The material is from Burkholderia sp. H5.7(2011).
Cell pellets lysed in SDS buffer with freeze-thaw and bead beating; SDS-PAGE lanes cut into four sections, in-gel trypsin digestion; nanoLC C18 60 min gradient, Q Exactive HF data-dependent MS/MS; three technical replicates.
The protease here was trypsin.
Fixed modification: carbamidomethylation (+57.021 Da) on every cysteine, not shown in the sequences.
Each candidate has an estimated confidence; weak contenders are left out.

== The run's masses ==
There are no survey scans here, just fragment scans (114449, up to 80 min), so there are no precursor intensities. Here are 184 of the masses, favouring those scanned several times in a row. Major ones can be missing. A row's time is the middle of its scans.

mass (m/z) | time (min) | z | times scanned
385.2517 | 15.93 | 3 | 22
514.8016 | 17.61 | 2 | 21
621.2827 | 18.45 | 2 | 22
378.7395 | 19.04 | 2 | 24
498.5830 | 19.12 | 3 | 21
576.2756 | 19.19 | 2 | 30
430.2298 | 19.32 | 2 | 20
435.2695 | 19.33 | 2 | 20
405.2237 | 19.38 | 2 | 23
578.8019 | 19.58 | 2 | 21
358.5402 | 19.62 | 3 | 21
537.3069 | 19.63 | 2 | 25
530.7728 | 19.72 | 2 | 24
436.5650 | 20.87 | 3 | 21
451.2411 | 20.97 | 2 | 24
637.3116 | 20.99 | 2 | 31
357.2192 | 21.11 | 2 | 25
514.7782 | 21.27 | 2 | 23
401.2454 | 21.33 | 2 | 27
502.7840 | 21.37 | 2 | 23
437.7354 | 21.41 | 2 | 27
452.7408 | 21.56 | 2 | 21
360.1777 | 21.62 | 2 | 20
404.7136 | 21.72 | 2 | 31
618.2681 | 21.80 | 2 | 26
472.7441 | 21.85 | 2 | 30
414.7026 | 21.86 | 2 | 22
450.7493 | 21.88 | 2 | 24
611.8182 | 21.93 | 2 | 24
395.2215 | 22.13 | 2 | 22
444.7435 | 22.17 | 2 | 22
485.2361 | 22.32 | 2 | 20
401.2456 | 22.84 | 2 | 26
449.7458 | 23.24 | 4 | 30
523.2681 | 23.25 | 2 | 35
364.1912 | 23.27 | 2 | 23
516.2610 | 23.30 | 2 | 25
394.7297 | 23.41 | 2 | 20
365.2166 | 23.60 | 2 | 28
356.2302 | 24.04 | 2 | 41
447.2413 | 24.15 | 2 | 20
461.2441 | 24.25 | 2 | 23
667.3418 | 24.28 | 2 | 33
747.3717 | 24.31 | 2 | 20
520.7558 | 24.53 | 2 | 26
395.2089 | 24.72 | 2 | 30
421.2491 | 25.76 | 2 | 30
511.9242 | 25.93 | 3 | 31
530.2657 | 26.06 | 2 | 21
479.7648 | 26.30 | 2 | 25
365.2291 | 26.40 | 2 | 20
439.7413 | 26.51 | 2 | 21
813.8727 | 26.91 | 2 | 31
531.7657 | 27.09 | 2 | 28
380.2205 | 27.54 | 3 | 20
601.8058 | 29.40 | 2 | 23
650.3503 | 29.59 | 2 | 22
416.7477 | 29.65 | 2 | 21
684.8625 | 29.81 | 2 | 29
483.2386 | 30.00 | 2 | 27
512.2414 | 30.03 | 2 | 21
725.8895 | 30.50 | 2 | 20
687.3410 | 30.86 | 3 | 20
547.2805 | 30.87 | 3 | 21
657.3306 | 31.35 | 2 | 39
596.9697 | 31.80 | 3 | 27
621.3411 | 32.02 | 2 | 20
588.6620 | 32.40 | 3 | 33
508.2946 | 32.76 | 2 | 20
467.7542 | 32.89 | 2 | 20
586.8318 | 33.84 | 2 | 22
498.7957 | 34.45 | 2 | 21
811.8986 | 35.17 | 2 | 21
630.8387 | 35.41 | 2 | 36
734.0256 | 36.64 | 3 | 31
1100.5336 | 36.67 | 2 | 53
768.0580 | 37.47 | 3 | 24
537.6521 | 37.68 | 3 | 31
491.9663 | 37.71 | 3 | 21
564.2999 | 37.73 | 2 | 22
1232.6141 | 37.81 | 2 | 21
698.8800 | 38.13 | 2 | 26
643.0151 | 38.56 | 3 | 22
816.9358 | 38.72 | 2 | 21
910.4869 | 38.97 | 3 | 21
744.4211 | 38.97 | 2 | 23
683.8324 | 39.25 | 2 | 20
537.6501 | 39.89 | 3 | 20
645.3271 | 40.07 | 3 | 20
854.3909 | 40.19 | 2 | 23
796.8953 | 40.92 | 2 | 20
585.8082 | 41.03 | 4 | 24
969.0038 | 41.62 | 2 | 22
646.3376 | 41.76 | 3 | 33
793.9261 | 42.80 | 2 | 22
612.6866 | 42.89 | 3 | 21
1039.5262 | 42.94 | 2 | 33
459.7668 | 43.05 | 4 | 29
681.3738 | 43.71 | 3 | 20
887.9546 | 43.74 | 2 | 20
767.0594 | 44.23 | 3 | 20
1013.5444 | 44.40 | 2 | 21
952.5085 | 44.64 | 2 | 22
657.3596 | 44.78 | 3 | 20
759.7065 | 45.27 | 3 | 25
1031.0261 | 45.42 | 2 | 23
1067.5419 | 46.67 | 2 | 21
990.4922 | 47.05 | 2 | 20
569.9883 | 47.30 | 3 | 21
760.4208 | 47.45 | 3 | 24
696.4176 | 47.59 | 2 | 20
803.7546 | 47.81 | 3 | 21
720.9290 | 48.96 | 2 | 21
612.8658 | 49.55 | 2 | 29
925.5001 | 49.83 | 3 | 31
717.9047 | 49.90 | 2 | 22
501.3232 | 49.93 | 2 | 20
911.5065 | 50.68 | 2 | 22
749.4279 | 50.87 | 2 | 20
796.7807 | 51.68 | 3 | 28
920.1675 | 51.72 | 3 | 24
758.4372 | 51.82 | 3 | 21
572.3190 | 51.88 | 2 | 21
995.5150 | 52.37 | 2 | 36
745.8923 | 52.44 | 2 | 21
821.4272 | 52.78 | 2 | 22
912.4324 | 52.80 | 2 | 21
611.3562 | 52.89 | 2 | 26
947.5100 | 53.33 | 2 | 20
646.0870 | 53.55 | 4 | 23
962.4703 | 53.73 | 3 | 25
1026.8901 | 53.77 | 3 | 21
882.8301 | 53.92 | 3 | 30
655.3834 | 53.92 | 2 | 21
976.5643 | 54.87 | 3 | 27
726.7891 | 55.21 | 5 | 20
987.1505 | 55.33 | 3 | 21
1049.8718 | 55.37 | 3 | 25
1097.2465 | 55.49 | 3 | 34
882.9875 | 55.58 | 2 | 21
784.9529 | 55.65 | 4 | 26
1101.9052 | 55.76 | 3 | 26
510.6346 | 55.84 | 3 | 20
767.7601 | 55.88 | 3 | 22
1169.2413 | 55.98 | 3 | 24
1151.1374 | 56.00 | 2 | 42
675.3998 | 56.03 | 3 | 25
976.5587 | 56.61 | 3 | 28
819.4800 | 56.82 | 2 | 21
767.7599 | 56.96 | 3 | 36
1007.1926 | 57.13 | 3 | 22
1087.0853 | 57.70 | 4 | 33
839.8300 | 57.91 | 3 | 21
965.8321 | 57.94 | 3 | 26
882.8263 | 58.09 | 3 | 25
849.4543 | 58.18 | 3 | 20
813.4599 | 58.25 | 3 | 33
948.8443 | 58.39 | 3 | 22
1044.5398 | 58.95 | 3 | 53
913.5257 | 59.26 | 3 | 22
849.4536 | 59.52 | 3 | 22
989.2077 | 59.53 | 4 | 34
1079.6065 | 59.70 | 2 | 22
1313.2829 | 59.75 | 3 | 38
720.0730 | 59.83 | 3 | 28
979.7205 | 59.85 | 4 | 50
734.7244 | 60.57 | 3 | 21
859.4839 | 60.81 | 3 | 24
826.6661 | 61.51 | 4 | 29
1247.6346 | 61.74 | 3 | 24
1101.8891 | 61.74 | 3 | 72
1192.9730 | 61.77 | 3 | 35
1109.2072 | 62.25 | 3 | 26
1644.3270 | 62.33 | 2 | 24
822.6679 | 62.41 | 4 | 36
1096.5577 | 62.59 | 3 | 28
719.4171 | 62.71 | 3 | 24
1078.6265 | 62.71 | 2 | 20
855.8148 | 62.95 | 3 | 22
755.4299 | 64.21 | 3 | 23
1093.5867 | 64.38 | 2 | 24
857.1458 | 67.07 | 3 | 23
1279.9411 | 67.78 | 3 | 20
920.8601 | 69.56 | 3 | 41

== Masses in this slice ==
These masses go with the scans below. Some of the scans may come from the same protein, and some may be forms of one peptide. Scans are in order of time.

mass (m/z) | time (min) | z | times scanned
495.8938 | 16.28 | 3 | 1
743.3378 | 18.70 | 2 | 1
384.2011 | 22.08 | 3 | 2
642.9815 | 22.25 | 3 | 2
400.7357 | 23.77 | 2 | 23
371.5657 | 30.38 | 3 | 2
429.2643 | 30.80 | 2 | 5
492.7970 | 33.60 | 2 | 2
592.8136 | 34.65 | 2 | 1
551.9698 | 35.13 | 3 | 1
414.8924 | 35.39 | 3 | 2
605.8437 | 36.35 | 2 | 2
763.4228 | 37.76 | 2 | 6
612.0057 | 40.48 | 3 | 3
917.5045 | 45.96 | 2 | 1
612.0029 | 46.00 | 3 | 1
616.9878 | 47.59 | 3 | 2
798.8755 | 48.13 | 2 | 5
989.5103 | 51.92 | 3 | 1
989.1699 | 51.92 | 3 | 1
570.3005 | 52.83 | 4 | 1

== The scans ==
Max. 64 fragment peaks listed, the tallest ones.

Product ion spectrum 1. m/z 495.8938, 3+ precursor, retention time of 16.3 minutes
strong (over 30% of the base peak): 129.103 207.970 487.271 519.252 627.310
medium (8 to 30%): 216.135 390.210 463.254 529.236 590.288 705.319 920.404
Ions assigned: 390.210 is y3 | 519.252 is y4 | 590.288 is y5 | 705.319 is y6 | 920.404 is y8 | 529.236 is y9++
Call: GGSQVHSQDAESQR (highly likely)

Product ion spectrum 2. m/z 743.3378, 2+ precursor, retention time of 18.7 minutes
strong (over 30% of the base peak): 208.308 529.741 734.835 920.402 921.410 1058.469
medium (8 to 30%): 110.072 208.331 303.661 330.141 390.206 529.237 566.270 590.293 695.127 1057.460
The same neutral mass as scan 1, in a different charge state, but 2 min later. The peaks in common include that scan's y3, y5, y8 and y9++.
Ions assigned: 390.206 is y3 | 590.293 is y5 | 920.402 is y8 | 1057.460 is y9 | 529.237 is y9++ | 330.141 is b4 | 566.270 is b6 | 734.835 is p-NH3++ | 110.072 is imm(H)
Call: GGSQVHSQDAESQR (highly likely)

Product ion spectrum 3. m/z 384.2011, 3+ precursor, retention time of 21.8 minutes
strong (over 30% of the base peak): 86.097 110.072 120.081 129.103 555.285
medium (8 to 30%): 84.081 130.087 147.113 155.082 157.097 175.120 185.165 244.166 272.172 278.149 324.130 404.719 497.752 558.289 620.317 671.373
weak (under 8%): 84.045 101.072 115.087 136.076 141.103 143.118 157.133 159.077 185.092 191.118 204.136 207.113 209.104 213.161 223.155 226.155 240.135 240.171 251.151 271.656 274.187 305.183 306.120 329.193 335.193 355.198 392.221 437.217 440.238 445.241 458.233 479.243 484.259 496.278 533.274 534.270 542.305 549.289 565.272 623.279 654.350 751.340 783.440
Ions assigned: 147.113 is y1 | 244.166 is y2 | 558.289 is y5 | 671.373 is y6 | 404.719 is y7++ | 440.238 is y8++ | 497.752 is y9++ | 157.097 is b2 | 130.087 is y1-NH3 | 226.155 is y2-H2O | 355.198 is y3-NH3 | 654.350 is y6-NH3 | 129.103 is a2 | 209.104 is internal AH | 223.155 is internal HL-CO | 251.151 is internal HL | 324.130 is internal DAH | 437.217 is internal DAHL | 84.045 is imm(E-H2O) | 84.081 is imm(K-NH3) | 86.097 is imm(L/I) | 101.072 is imm(Q) | 110.072 is imm(H)
Call: GVDAHLGEQPK (almost certain)

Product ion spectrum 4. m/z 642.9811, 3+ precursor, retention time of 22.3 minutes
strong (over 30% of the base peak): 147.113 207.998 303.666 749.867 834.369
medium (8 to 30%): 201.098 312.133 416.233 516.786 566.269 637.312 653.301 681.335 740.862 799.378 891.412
Ions assigned: 147.113 is y1 | 416.233 is y7++ | 681.335 is y12++ | 749.867 is y13++ | 566.269 is b6 | 653.301 is b7 | 834.369 is b16++ | 740.862 is y13-H2O++ | 312.133 is b4-H2O | 637.312 is p-NH3+++
Call: GGSQVHSQDAESQREALK (highly likely)

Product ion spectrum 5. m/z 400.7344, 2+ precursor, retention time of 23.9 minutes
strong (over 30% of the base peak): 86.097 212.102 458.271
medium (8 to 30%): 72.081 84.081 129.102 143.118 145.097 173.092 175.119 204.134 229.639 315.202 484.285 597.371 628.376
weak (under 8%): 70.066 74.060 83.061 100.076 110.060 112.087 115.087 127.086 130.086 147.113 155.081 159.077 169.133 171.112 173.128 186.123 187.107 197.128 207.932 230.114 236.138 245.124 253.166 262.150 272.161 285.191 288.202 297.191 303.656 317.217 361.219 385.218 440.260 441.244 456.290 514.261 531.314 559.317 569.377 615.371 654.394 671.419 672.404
Ions assigned: 175.119 is y1 | 262.150 is y2 | 361.219 is y3 | 458.271 is y4 | 229.639 is y4++ | 628.376 is y6 | 173.092 is b2 | 230.114 is b3 | 245.124 is y2-NH3 | 440.260 is y4-H2O | 441.244 is y4-NH3 | 155.081 is b2-H2O | 212.102 is b3-H2O | 145.097 is a2 | 143.118 is internal GI-CO | 159.077 is internal TG | 169.133 is internal PV-CO | 171.112 is internal GI | 187.107 is internal VS | 197.128 is internal PV | 272.161 is internal TGI | 70.066 is imm(P) | 72.081 is imm(V) | 74.060 is imm(T) | 86.097 is imm(L/I) | 112.087 is imm(R-NH3)
Call: ATGIPVSR (almost certain)

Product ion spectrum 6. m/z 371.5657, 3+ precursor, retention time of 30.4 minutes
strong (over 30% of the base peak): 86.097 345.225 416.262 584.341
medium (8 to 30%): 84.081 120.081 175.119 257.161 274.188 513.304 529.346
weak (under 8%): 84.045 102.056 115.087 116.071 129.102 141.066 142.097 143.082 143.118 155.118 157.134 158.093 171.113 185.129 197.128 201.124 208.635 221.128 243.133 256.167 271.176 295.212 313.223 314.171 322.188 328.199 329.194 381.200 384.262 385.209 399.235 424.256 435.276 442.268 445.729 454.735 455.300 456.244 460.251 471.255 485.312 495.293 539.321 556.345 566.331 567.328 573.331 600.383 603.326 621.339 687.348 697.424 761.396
Ions assigned: 175.119 is y1 | 274.188 is y2 | 345.225 is y3 | 416.262 is y4 | 208.635 is y4++ | 529.346 is y5 | 600.383 is y6 | 313.223 is b3 | 442.268 is b4 | 513.304 is b5 | 584.341 is b6 | 697.424 is b7 | 158.093 is y1-NH3 | 257.161 is y2-NH3 | 328.199 is y3-NH3 | 399.235 is y4-NH3 | 295.212 is b3-H2O | 424.256 is b4-H2O | 495.293 is b5-H2O | 566.331 is b6-H2O | 485.312 is a5 | 556.345 is a6 | 115.087 is internal AA-CO | 143.082 is internal AA | 143.118 is internal AV-CO | 157.134 is internal AL-CO | 171.113 is internal AV | 185.129 is internal AL | 243.133 is internal LE | 256.167 is internal AAI | 314.171 is internal ALE | 385.209 is internal ALEA | 84.045 is imm(E-H2O) | 84.081 is imm(K-NH3) | 86.097 is imm(L/I) | 102.056 is imm(E)
Call: KALEAAIAAVR (almost certain)

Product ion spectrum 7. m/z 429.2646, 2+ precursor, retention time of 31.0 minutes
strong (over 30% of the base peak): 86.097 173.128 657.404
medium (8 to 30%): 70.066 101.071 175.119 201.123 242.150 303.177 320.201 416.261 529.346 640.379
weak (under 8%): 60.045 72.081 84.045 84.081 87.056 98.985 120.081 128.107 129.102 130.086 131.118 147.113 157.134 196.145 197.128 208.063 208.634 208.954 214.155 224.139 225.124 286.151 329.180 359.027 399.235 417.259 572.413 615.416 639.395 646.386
Ions assigned: 175.119 is y1 | 303.177 is y2 | 416.261 is y3 | 529.346 is y4 | 657.404 is y5 | 201.123 is b2 | 329.180 is b3 | 286.151 is y2-NH3 | 399.235 is y3-NH3 | 640.379 is y5-NH3 | 60.045 is a1 | 173.128 is a2 | 214.155 is internal IQ-CO | 242.150 is internal IQ | 84.045 is imm(Q-NH3) | 86.097 is imm(L/I) | 101.071 is imm(Q)
Call: SIQILQR (almost certain)

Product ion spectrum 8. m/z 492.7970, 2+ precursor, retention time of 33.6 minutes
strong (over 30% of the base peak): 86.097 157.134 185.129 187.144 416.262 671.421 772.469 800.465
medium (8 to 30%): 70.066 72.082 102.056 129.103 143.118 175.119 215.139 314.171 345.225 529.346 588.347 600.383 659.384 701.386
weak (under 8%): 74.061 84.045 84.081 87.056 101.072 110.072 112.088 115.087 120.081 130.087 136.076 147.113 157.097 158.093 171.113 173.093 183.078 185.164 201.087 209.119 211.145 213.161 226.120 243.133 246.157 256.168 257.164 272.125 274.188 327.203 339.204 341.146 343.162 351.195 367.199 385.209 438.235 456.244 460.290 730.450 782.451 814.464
Against scan 6, this peptide measures about 128.10 Da lighter. The peaks in common include scan 6's y1, y2, y3, y4, y5 and y6. Shifted by that mass: that scan's b3 to 185.129 (b2 here), b4 to 314.171 (b3 here), b5 to 385.209 (b4 here), b6 to 456.244 (b5 here).
Ions assigned: 175.119 is y1 | 274.188 is y2 | 345.225 is y3 | 416.262 is y4 | 529.346 is y5 | 600.383 is y6 | 671.421 is y7 | 800.465 is y8 | 185.129 is b2 | 314.171 is b3 | 385.209 is b4 | 456.244 is b5 | 158.093 is y1-NH3 | 257.164 is y2-NH3 | 782.451 is y8-H2O | 367.199 is b4-H2O | 438.235 is b5-H2O | 157.134 is a2 | 143.118 is internal AV-CO | 171.113 is internal AV | 173.093 is internal EA-CO | 183.078 is internal EA-H2O | 201.087 is internal EA | 215.139 is internal LE-CO | 243.133 is internal LE | 256.168 is internal AAI | 272.125 is internal EAA | 327.203 is internal AAIA | 72.082 is imm(V) | 84.045 is imm(E-H2O) | 86.097 is imm(L/I) | 102.056 is imm(E) | 112.088 is imm(R-NH3)
Call: ALEAAIAAVR (almost certain)

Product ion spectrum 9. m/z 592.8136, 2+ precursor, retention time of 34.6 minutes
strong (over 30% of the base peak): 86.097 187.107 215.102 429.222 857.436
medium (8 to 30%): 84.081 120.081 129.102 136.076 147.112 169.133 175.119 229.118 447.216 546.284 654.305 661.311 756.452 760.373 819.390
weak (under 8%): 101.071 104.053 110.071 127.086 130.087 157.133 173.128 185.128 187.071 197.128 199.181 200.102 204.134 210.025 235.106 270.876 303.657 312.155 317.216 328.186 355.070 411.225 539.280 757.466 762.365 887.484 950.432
Ions assigned: 147.112 is y1 | 204.134 is y2 | 546.284 is y5 | 661.311 is y6 | 760.373 is y7 | 857.436 is y8 | 429.222 is y8++ | 215.102 is b2 | 328.186 is b3 | 129.102 is y1-H2O | 130.087 is y1-NH3 | 187.107 is a2 | 169.133 is internal PV-CO | 197.128 is internal PV | 229.118 is internal DI | 312.155 is internal PVD | 539.280 is internal PVDIN | 654.305 is internal PVDIND | 84.081 is imm(K-NH3) | 86.097 is imm(L/I)
Call: DVIPVDINDGK (almost certain)

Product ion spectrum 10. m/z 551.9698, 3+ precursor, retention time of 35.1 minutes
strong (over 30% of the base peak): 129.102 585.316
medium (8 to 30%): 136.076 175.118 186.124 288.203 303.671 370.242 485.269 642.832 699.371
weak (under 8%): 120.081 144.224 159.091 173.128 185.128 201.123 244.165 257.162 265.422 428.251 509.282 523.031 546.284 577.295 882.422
Ions assigned: 175.118 is y1 | 288.203 is y2 | 585.316 is y10++ | 642.832 is y11++ | 699.371 is y12++ | 509.282 is y13+++ | 257.162 is b3 | 370.242 is b4 | 485.269 is b5 | 120.081 is b3-H2O++ | 546.284 is p-NH3+++ | 186.124 is internal GK
Call: AGKLDPVIGRDDEIR (highly likely)

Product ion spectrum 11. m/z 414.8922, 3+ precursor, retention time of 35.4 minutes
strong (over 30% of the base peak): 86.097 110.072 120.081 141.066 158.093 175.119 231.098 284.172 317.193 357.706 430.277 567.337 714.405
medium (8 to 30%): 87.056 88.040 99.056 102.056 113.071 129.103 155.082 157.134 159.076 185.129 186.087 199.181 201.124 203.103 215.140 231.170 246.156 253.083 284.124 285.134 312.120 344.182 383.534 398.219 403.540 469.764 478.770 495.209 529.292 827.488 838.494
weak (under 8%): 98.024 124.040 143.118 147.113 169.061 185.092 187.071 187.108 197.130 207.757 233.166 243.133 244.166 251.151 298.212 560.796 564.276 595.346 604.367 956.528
Ions assigned: 175.119 is y1 | 246.156 is y2 | 317.193 is y3 | 430.277 is y4 | 567.337 is y5 | 284.172 is y5++ | 714.405 is y6 | 357.706 is y6++ | 827.488 is y7 | 956.528 is y8 | 478.770 is y8++ | 529.292 is y9++ | 186.087 is b2 | 469.764 is y8-H2O++ | 169.061 is b2-NH3 | 87.056 is a1 | 158.093 is a2 | 157.134 is internal LA-CO | 185.129 is internal LA | 203.103 is internal TE-CO | 215.140 is internal EL-CO | 231.098 is internal TE | 243.133 is internal EL | 251.151 is internal HL | 285.134 is internal FH | 344.182 is internal TEL | 398.219 is internal LFH | 86.097 is imm(L/I) | 102.056 is imm(E) | 110.072 is imm(H) | 120.081 is imm(F)
Call: NATELFHLAAR (almost certain)

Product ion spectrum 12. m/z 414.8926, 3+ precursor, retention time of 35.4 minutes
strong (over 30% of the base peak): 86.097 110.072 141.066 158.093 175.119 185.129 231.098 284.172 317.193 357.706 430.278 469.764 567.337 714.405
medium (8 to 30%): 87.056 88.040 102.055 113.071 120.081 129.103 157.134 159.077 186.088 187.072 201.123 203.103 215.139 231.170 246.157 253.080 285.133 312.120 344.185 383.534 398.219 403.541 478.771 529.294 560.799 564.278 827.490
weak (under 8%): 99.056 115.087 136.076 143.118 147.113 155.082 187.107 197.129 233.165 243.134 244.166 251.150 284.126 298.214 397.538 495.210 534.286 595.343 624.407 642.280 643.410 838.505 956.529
The same precursor as scan 11 and at about the same time. Shared peaks include that scan's y5, y5++, y6, y6++, y7, y8, y8++ and y9++.
Ions assigned: 175.119 is y1 | 246.157 is y2 | 317.193 is y3 | 430.278 is y4 | 567.337 is y5 | 284.172 is y5++ | 714.405 is y6 | 357.706 is y6++ | 827.490 is y7 | 956.529 is y8 | 478.771 is y8++ | 529.294 is y9++ | 186.088 is b2 | 469.764 is y8-H2O++ | 87.056 is a1 | 158.093 is a2 | 157.134 is internal LA-CO | 185.129 is internal LA | 203.103 is internal TE-CO | 215.139 is internal EL-CO | 231.098 is internal TE | 243.134 is internal EL | 251.150 is internal HL | 285.133 is internal FH | 398.219 is internal LFH | 86.097 is imm(L/I) | 102.055 is imm(E) | 110.072 is imm(H) | 120.081 is imm(F)
Call: NATELFHLAAR (almost certain)

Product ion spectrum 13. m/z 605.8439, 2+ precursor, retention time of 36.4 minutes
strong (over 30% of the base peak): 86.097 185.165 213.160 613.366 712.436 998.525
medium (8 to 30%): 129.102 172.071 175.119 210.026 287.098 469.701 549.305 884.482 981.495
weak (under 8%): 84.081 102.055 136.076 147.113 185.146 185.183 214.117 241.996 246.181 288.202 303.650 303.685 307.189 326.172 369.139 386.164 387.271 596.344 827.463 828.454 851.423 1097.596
Ions assigned: 175.119 is y1 | 288.202 is y2 | 387.271 is y3 | 613.366 is y5 | 307.189 is y5++ | 712.436 is y6 | 827.463 is y7 | 884.482 is y8 | 998.525 is y9 | 1097.596 is y10 | 549.305 is y10++ | 213.160 is b2 | 596.344 is y5-NH3 | 981.495 is y9-NH3 | 185.165 is a2 | 172.071 is internal NG | 214.117 is internal VN | 287.098 is internal NGD | 326.172 is internal VPE | 386.164 is internal VNGD | 86.097 is imm(L/I) | 102.055 is imm(E)
Call: IVNGDVPEVLR (almost certain)

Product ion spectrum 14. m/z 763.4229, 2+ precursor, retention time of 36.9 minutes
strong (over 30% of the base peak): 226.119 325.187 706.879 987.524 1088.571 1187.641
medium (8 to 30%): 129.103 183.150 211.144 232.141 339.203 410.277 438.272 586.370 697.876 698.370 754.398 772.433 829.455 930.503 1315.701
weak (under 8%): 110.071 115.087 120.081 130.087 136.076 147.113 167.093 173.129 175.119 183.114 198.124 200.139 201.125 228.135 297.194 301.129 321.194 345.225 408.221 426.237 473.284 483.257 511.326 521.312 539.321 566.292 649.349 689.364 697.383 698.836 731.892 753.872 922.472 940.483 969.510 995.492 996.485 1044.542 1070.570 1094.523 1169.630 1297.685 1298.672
Ions assigned: none made
Call: no reliable match

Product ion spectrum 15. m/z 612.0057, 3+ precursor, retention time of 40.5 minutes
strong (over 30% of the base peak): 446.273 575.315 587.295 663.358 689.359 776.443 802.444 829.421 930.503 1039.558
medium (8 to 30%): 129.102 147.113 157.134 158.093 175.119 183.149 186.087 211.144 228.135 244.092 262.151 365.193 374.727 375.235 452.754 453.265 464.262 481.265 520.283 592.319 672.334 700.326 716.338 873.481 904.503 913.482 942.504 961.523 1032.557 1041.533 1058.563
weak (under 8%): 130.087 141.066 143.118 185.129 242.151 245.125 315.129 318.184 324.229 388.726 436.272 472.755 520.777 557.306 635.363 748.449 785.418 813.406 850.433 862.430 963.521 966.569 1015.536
Ions assigned: 175.119 is y1 | 262.151 is y2 | 375.235 is y3 | 446.273 is y4 | 575.315 is y5 | 689.359 is y6 | 802.444 is y7 | 873.481 is y8 | 930.503 is y9 | 1058.563 is y10 | 228.135 is b3 | 365.193 is b4 | 464.262 is b5 | 592.319 is b6 | 663.358 is b7 | 776.443 is b8 | 388.726 is b8++ | 904.503 is b9 | 452.754 is b9++ | 961.523 is b10 | 481.265 is b10++ | 1032.557 is b11 | 158.093 is y1-NH3 | 245.125 is y2-NH3 | 557.306 is y5-H2O | 672.334 is y6-NH3 | 785.418 is y7-NH3 | 913.482 is y9-NH3 | 1041.533 is y10-NH3 | 520.777 is y10-H2O++ | 472.755 is b10-NH3++ | 1015.536 is b11-NH3 | 635.363 is a7 | 748.449 is a8 | 157.134 is internal AL-CO | 185.129 is internal AL | 242.151 is internal LQ | 244.092 is internal NE | 315.129 is internal NEA
Call: AGVHVQALQGALNEAISR (almost certain)
Further peaks fit a co-eluting peptide: NAPLLEPWER [z=2] - 186.087 is b2 | 587.295 is y4 | 716.338 is y5 | 829.421 is y6 | 942.504 is y7 | 1039.558 is y8

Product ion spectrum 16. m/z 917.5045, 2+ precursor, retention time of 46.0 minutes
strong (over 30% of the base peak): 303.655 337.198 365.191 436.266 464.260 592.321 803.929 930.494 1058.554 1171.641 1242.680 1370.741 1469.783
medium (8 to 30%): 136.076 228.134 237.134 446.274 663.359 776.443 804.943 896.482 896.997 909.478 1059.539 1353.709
Same neutral mass as scan 15, in a different charge state, but 5 min later. Recurring here: scan 15's b4, b5, b6, b7, b8, y4, y9 and y10.
Ions assigned: 446.274 is y4 | 930.494 is y9 | 1058.554 is y10 | 1171.641 is y11 | 1242.680 is y12 | 1370.741 is y13 | 1469.783 is y14 | 803.929 is y15++ | 228.134 is b3 | 365.191 is b4 | 464.260 is b5 | 592.321 is b6 | 663.359 is b7 | 776.443 is b8 | 1353.709 is y13-NH3 | 337.198 is a4 | 436.266 is a5 | 237.134 is internal VH
Call: AGVHVQALQGALNEAISR (highly likely)

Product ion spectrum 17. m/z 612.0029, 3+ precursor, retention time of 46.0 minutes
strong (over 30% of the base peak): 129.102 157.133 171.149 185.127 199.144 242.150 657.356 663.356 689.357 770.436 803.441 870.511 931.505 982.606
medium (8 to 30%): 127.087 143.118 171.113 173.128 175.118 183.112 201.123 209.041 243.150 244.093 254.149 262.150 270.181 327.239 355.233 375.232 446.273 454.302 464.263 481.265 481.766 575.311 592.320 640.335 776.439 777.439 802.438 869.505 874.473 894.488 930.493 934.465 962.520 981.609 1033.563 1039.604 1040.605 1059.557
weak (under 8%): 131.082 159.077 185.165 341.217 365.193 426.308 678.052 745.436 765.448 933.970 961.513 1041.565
Same neutral mass as scan 16, in a different charge state and at about the same time. Shared peaks include scan 16's b4, b5, b6, b7, b8, y4 and y9.
Ions assigned: 175.118 is y1 | 262.150 is y2 | 375.232 is y3 | 446.273 is y4 | 575.311 is y5 | 689.357 is y6 | 802.438 is y7 | 930.493 is y9 | 365.193 is b4 | 464.263 is b5 | 592.320 is b6 | 663.356 is b7 | 776.439 is b8 | 961.513 is b10 | 481.265 is b10++ | 242.150 is internal GAL | 481.766 is b10++ M+1 | 962.520 is b10 M+1
Call: AGVHVQALQGALNEAISR (almost certain)

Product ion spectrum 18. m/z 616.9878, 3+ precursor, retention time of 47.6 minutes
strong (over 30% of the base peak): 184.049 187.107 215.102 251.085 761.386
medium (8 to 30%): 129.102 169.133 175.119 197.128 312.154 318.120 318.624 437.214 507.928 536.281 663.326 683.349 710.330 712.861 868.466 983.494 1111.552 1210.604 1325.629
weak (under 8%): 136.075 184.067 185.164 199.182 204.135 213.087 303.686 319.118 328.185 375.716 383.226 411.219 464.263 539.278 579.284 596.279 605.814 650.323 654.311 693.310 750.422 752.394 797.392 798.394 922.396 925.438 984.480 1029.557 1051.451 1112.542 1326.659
Relative to scan 9, the neutral mass is about 664.33 Da heavier. The peaks in common include scan 9's b2 and b3. Moved by the same mass, divided by the ion's charge: that scan's y2 to 868.466 (y7 here), y8++ to 761.386 (y13++ here).
Ions assigned: 175.119 is y1 | 437.214 is y3 | 536.281 is y4 | 683.349 is y5 | 868.466 is y7 | 983.494 is y8 | 605.814 is y10++ | 663.326 is y11++ | 712.861 is y12++ | 761.386 is y13++ | 507.928 is y13+++ | 215.102 is b2 | 328.185 is b3 | 187.107 is a2 | 312.154 is internal PVD | 539.278 is internal PVDIN | 654.311 is internal PVDIND
Call: DVIPVDINDGKFVFDR (almost certain)

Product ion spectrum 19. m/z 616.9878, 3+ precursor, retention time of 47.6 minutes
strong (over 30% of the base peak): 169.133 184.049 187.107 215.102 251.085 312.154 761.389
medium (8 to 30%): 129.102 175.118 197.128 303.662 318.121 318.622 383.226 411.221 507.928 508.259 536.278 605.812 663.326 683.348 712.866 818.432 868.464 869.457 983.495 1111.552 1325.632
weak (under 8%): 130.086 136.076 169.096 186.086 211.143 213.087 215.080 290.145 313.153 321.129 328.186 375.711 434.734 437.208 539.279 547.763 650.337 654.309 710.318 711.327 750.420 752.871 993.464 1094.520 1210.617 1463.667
Same precursor as scan 18 and at about the same time. The peaks in common include scan 18's y5, y7, y8, y10++, y11++, y12++, y13++ and y13+++.
Ions assigned: 175.118 is y1 | 290.145 is y2 | 437.208 is y3 | 536.278 is y4 | 683.348 is y5 | 868.464 is y7 | 434.734 is y7++ | 983.495 is y8 | 1210.617 is y10 | 605.812 is y10++ | 1325.632 is y11 | 663.326 is y11++ | 712.866 is y12++ | 761.389 is y13++ | 507.928 is y13+++ | 215.102 is b2 | 328.186 is b3 | 752.871 is y13-NH3++ | 187.107 is a2 | 169.133 is internal PV-CO | 197.128 is internal PV | 211.143 is internal IP | 312.154 is internal PVD | 539.279 is internal PVDIN | 654.309 is internal PVDIND | 508.259 is y13+++ M+1
Call: DVIPVDINDGKFVFDR (almost certain)

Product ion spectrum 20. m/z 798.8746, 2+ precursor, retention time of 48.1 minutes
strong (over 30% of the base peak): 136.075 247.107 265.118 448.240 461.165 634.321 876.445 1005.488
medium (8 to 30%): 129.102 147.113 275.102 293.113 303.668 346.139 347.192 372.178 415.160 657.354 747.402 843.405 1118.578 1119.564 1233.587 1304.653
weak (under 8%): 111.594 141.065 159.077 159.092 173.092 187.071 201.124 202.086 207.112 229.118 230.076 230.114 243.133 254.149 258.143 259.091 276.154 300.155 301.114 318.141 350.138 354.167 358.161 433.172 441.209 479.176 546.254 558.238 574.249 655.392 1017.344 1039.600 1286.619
Ions assigned: 147.113 is y1 | 276.154 is y2 | 347.192 is y3 | 448.240 is y4 | 634.321 is y5 | 747.402 is y6 | 876.445 is y7 | 1005.488 is y8 | 1118.578 is y9 | 1233.587 is y10 | 293.113 is b2 | 479.176 is b4 | 129.102 is y1-H2O | 258.143 is y2-H2O | 1286.619 is y11-H2O | 275.102 is b2-H2O | 346.139 is b3-H2O | 461.165 is b4-H2O | 574.249 is b5-H2O | 265.118 is a2 | 159.077 is internal AD-CO | 173.092 is internal TA | 187.071 is internal AD | 201.124 is internal DL-CO | 229.118 is internal DL | 243.133 is internal LE | 259.091 is internal EE | 300.155 is internal ADL | 354.167 is internal LEE-H2O | 358.161 is internal DLE | 372.178 is internal LEE | 136.075 is imm(Y) | 159.092 is imm(W)
Call: EYADLEEIWTAEK (almost certain)

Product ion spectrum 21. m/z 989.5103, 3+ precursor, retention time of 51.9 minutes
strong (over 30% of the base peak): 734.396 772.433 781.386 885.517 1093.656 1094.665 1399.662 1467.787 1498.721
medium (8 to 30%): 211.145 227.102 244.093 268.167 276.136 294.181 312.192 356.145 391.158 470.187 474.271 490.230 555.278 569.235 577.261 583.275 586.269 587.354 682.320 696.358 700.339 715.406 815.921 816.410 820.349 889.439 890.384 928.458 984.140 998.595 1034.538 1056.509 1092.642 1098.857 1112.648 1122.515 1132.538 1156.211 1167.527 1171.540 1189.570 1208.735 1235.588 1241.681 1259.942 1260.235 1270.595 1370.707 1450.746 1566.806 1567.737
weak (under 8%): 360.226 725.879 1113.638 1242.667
Ions assigned: 360.226 is y4 | 474.271 is y5 | 587.354 is y6 | 294.181 is y6++ | 715.406 is y7 | 772.433 is y8 | 885.517 is y9 | 998.595 is y10 | 1112.648 is y11 | 1241.681 is y12 | 1370.707 is y13 | 1467.787 is y14 | 734.396 is y14++ | 569.235 is b6 | 682.320 is b7 | 781.386 is b8 | 928.458 is b9 | 1056.509 is b10 | 1171.540 is b11 | 586.269 is b11++ | 1270.595 is b12 | 1399.662 is b13 | 700.339 is b13++ | 1498.721 is b14 | 1450.746 is y14-NH3 | 725.879 is y14-NH3++ | 577.261 is b11-H2O++ | 227.102 is internal PE | 244.093 is internal QD | 276.136 is internal FQ | 356.145 is internal PEE | 470.187 is internal PEEN | 490.230 is internal VFQD | 583.275 is internal PEENI | 696.358 is internal PEENIL
Call: GSHTGELVFQDVEVPEENILGQLNGGVK via the M+1 peak (highly likely)

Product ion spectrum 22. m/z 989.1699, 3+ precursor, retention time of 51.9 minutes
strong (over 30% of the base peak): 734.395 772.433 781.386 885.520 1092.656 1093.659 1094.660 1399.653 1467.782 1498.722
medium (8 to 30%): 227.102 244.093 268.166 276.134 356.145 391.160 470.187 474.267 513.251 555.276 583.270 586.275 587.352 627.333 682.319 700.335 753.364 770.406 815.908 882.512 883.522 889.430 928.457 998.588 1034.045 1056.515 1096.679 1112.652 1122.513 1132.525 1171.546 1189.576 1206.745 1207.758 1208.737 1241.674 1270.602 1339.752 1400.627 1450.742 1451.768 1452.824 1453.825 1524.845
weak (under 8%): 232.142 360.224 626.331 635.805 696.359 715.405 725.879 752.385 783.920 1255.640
Ions assigned: 360.224 is y4 | 474.267 is y5 | 587.352 is y6 | 715.405 is y7 | 772.433 is y8 | 885.520 is y9 | 998.588 is y10 | 1112.652 is y11 | 1241.674 is y12 | 1467.782 is y14 | 734.395 is y14++ | 783.920 is y15++ | 682.319 is b7 | 781.386 is b8 | 928.457 is b9 | 1056.515 is b10 | 1171.546 is b11 | 586.275 is b11++ | 1270.602 is b12 | 635.805 is b12++ | 1399.653 is b13 | 700.335 is b13++ | 1498.722 is b14 | 1450.742 is y14-NH3 | 725.879 is y14-NH3++ | 227.102 is internal PE | 244.093 is internal QD | 276.134 is internal FQ | 356.145 is internal PEE | 391.160 is internal FQD | 470.187 is internal PEEN | 583.270 is internal PEENI | 696.359 is internal PEENIL
Call: GSHTGELVFQDVEVPEENILGQLNGGVK (almost certain)

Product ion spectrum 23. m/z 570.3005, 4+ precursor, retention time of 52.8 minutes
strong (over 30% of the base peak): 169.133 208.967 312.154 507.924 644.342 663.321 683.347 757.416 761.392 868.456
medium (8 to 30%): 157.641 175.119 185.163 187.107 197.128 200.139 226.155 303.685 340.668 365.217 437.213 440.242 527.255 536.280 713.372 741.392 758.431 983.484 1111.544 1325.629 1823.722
Relative to scan 18, this peptide measures about 429.23 Da heavier. The peaks in common include scan 18's y3, y4, y5, y7, y8, y11++, y13++ and y13+++. Moved by the same mass: that scan's b2 to 644.342 (b6 here), b3 to 757.416 (b7 here).
Ions assigned: 175.119 is y1 | 437.213 is y3 | 536.280 is y4 | 683.347 is y5 | 868.456 is y7 | 983.484 is y8 | 1325.629 is y11 | 663.321 is y11++ | 761.392 is y13++ | 507.924 is y13+++ | 644.342 is b6 | 757.416 is b7 | 527.255 is b5-H2O | 169.133 is internal PV-CO | 197.128 is internal PV | 226.155 is internal PK | 312.154 is internal PVD
Call: FGPKDVIPVDINDGKFVFDR (highly likely)

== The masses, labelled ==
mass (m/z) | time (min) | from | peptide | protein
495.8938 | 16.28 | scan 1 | GGSQVHSQDAESQR | clpB
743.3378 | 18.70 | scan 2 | GGSQVHSQDAESQR | clpB
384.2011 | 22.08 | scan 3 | GVDAHLGEQPK | Alginate lyase (A0ABD4DSU7)
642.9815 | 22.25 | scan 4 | GGSQVHSQDAESQREALK | clpB
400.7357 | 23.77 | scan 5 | ATGIPVSR | a variant or close relative of clpB
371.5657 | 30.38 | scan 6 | KALEAAIAAVR | clpB
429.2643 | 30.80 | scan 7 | SIQILQR | clpB
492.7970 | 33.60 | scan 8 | ALEAAIAAVR | clpB
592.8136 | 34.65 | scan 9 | DVIPVDINDGK | a variant or close relative of clpB
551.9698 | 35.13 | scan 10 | AGKLDPVIGRDDEIR | clpB
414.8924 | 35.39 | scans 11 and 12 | NATELFHLAAR | Alginate lyase (A0ABD4DSU7)
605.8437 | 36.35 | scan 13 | IVNGDVPEVLR | a variant or close relative of clpB
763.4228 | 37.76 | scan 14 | unknown | -
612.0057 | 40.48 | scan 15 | AGVHVQALQGALNEAISR | clpB
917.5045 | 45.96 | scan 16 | AGVHVQALQGALNEAISR | clpB
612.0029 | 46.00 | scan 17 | AGVHVQALQGALNEAISR | clpB
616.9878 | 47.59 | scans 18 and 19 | DVIPVDINDGKFVFDR | a variant or close relative of clpB
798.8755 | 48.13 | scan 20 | EYADLEEIWTAEK | a variant or close relative of clpB
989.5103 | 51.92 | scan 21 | GSHTGELVFQDVEVPEENILGQLNGGVK via the M+1 peak | Isovaleryl-CoA dehydrogenase, mitochondrial (A0A2S8IZF7)
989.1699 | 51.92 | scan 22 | GSHTGELVFQDVEVPEENILGQLNGGVK | Isovaleryl-CoA dehydrogenase, mitochondrial (A0A2S8IZF7)
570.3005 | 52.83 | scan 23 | FGPKDVIPVDINDGKFVFDR | a variant or close relative of clpB

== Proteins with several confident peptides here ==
- Scans 1, 2, 4, 5, 6, 7, 8, 9, 10, 13, 15, 16, 17, 18, 19, 20 and 23: 13 peptides of Chaperone protein ClpB (clpB, A0A102LMR3, Burkholderia ubonensis) or of its close relatives.
- Scans 3, 11 and 12: 2 peptides of Alginate lyase (WJ68_28245, A0ABD4DSU7, Burkholderia ubonensis). These scans cover residues 74-84 and 341-351 of its 380 residues.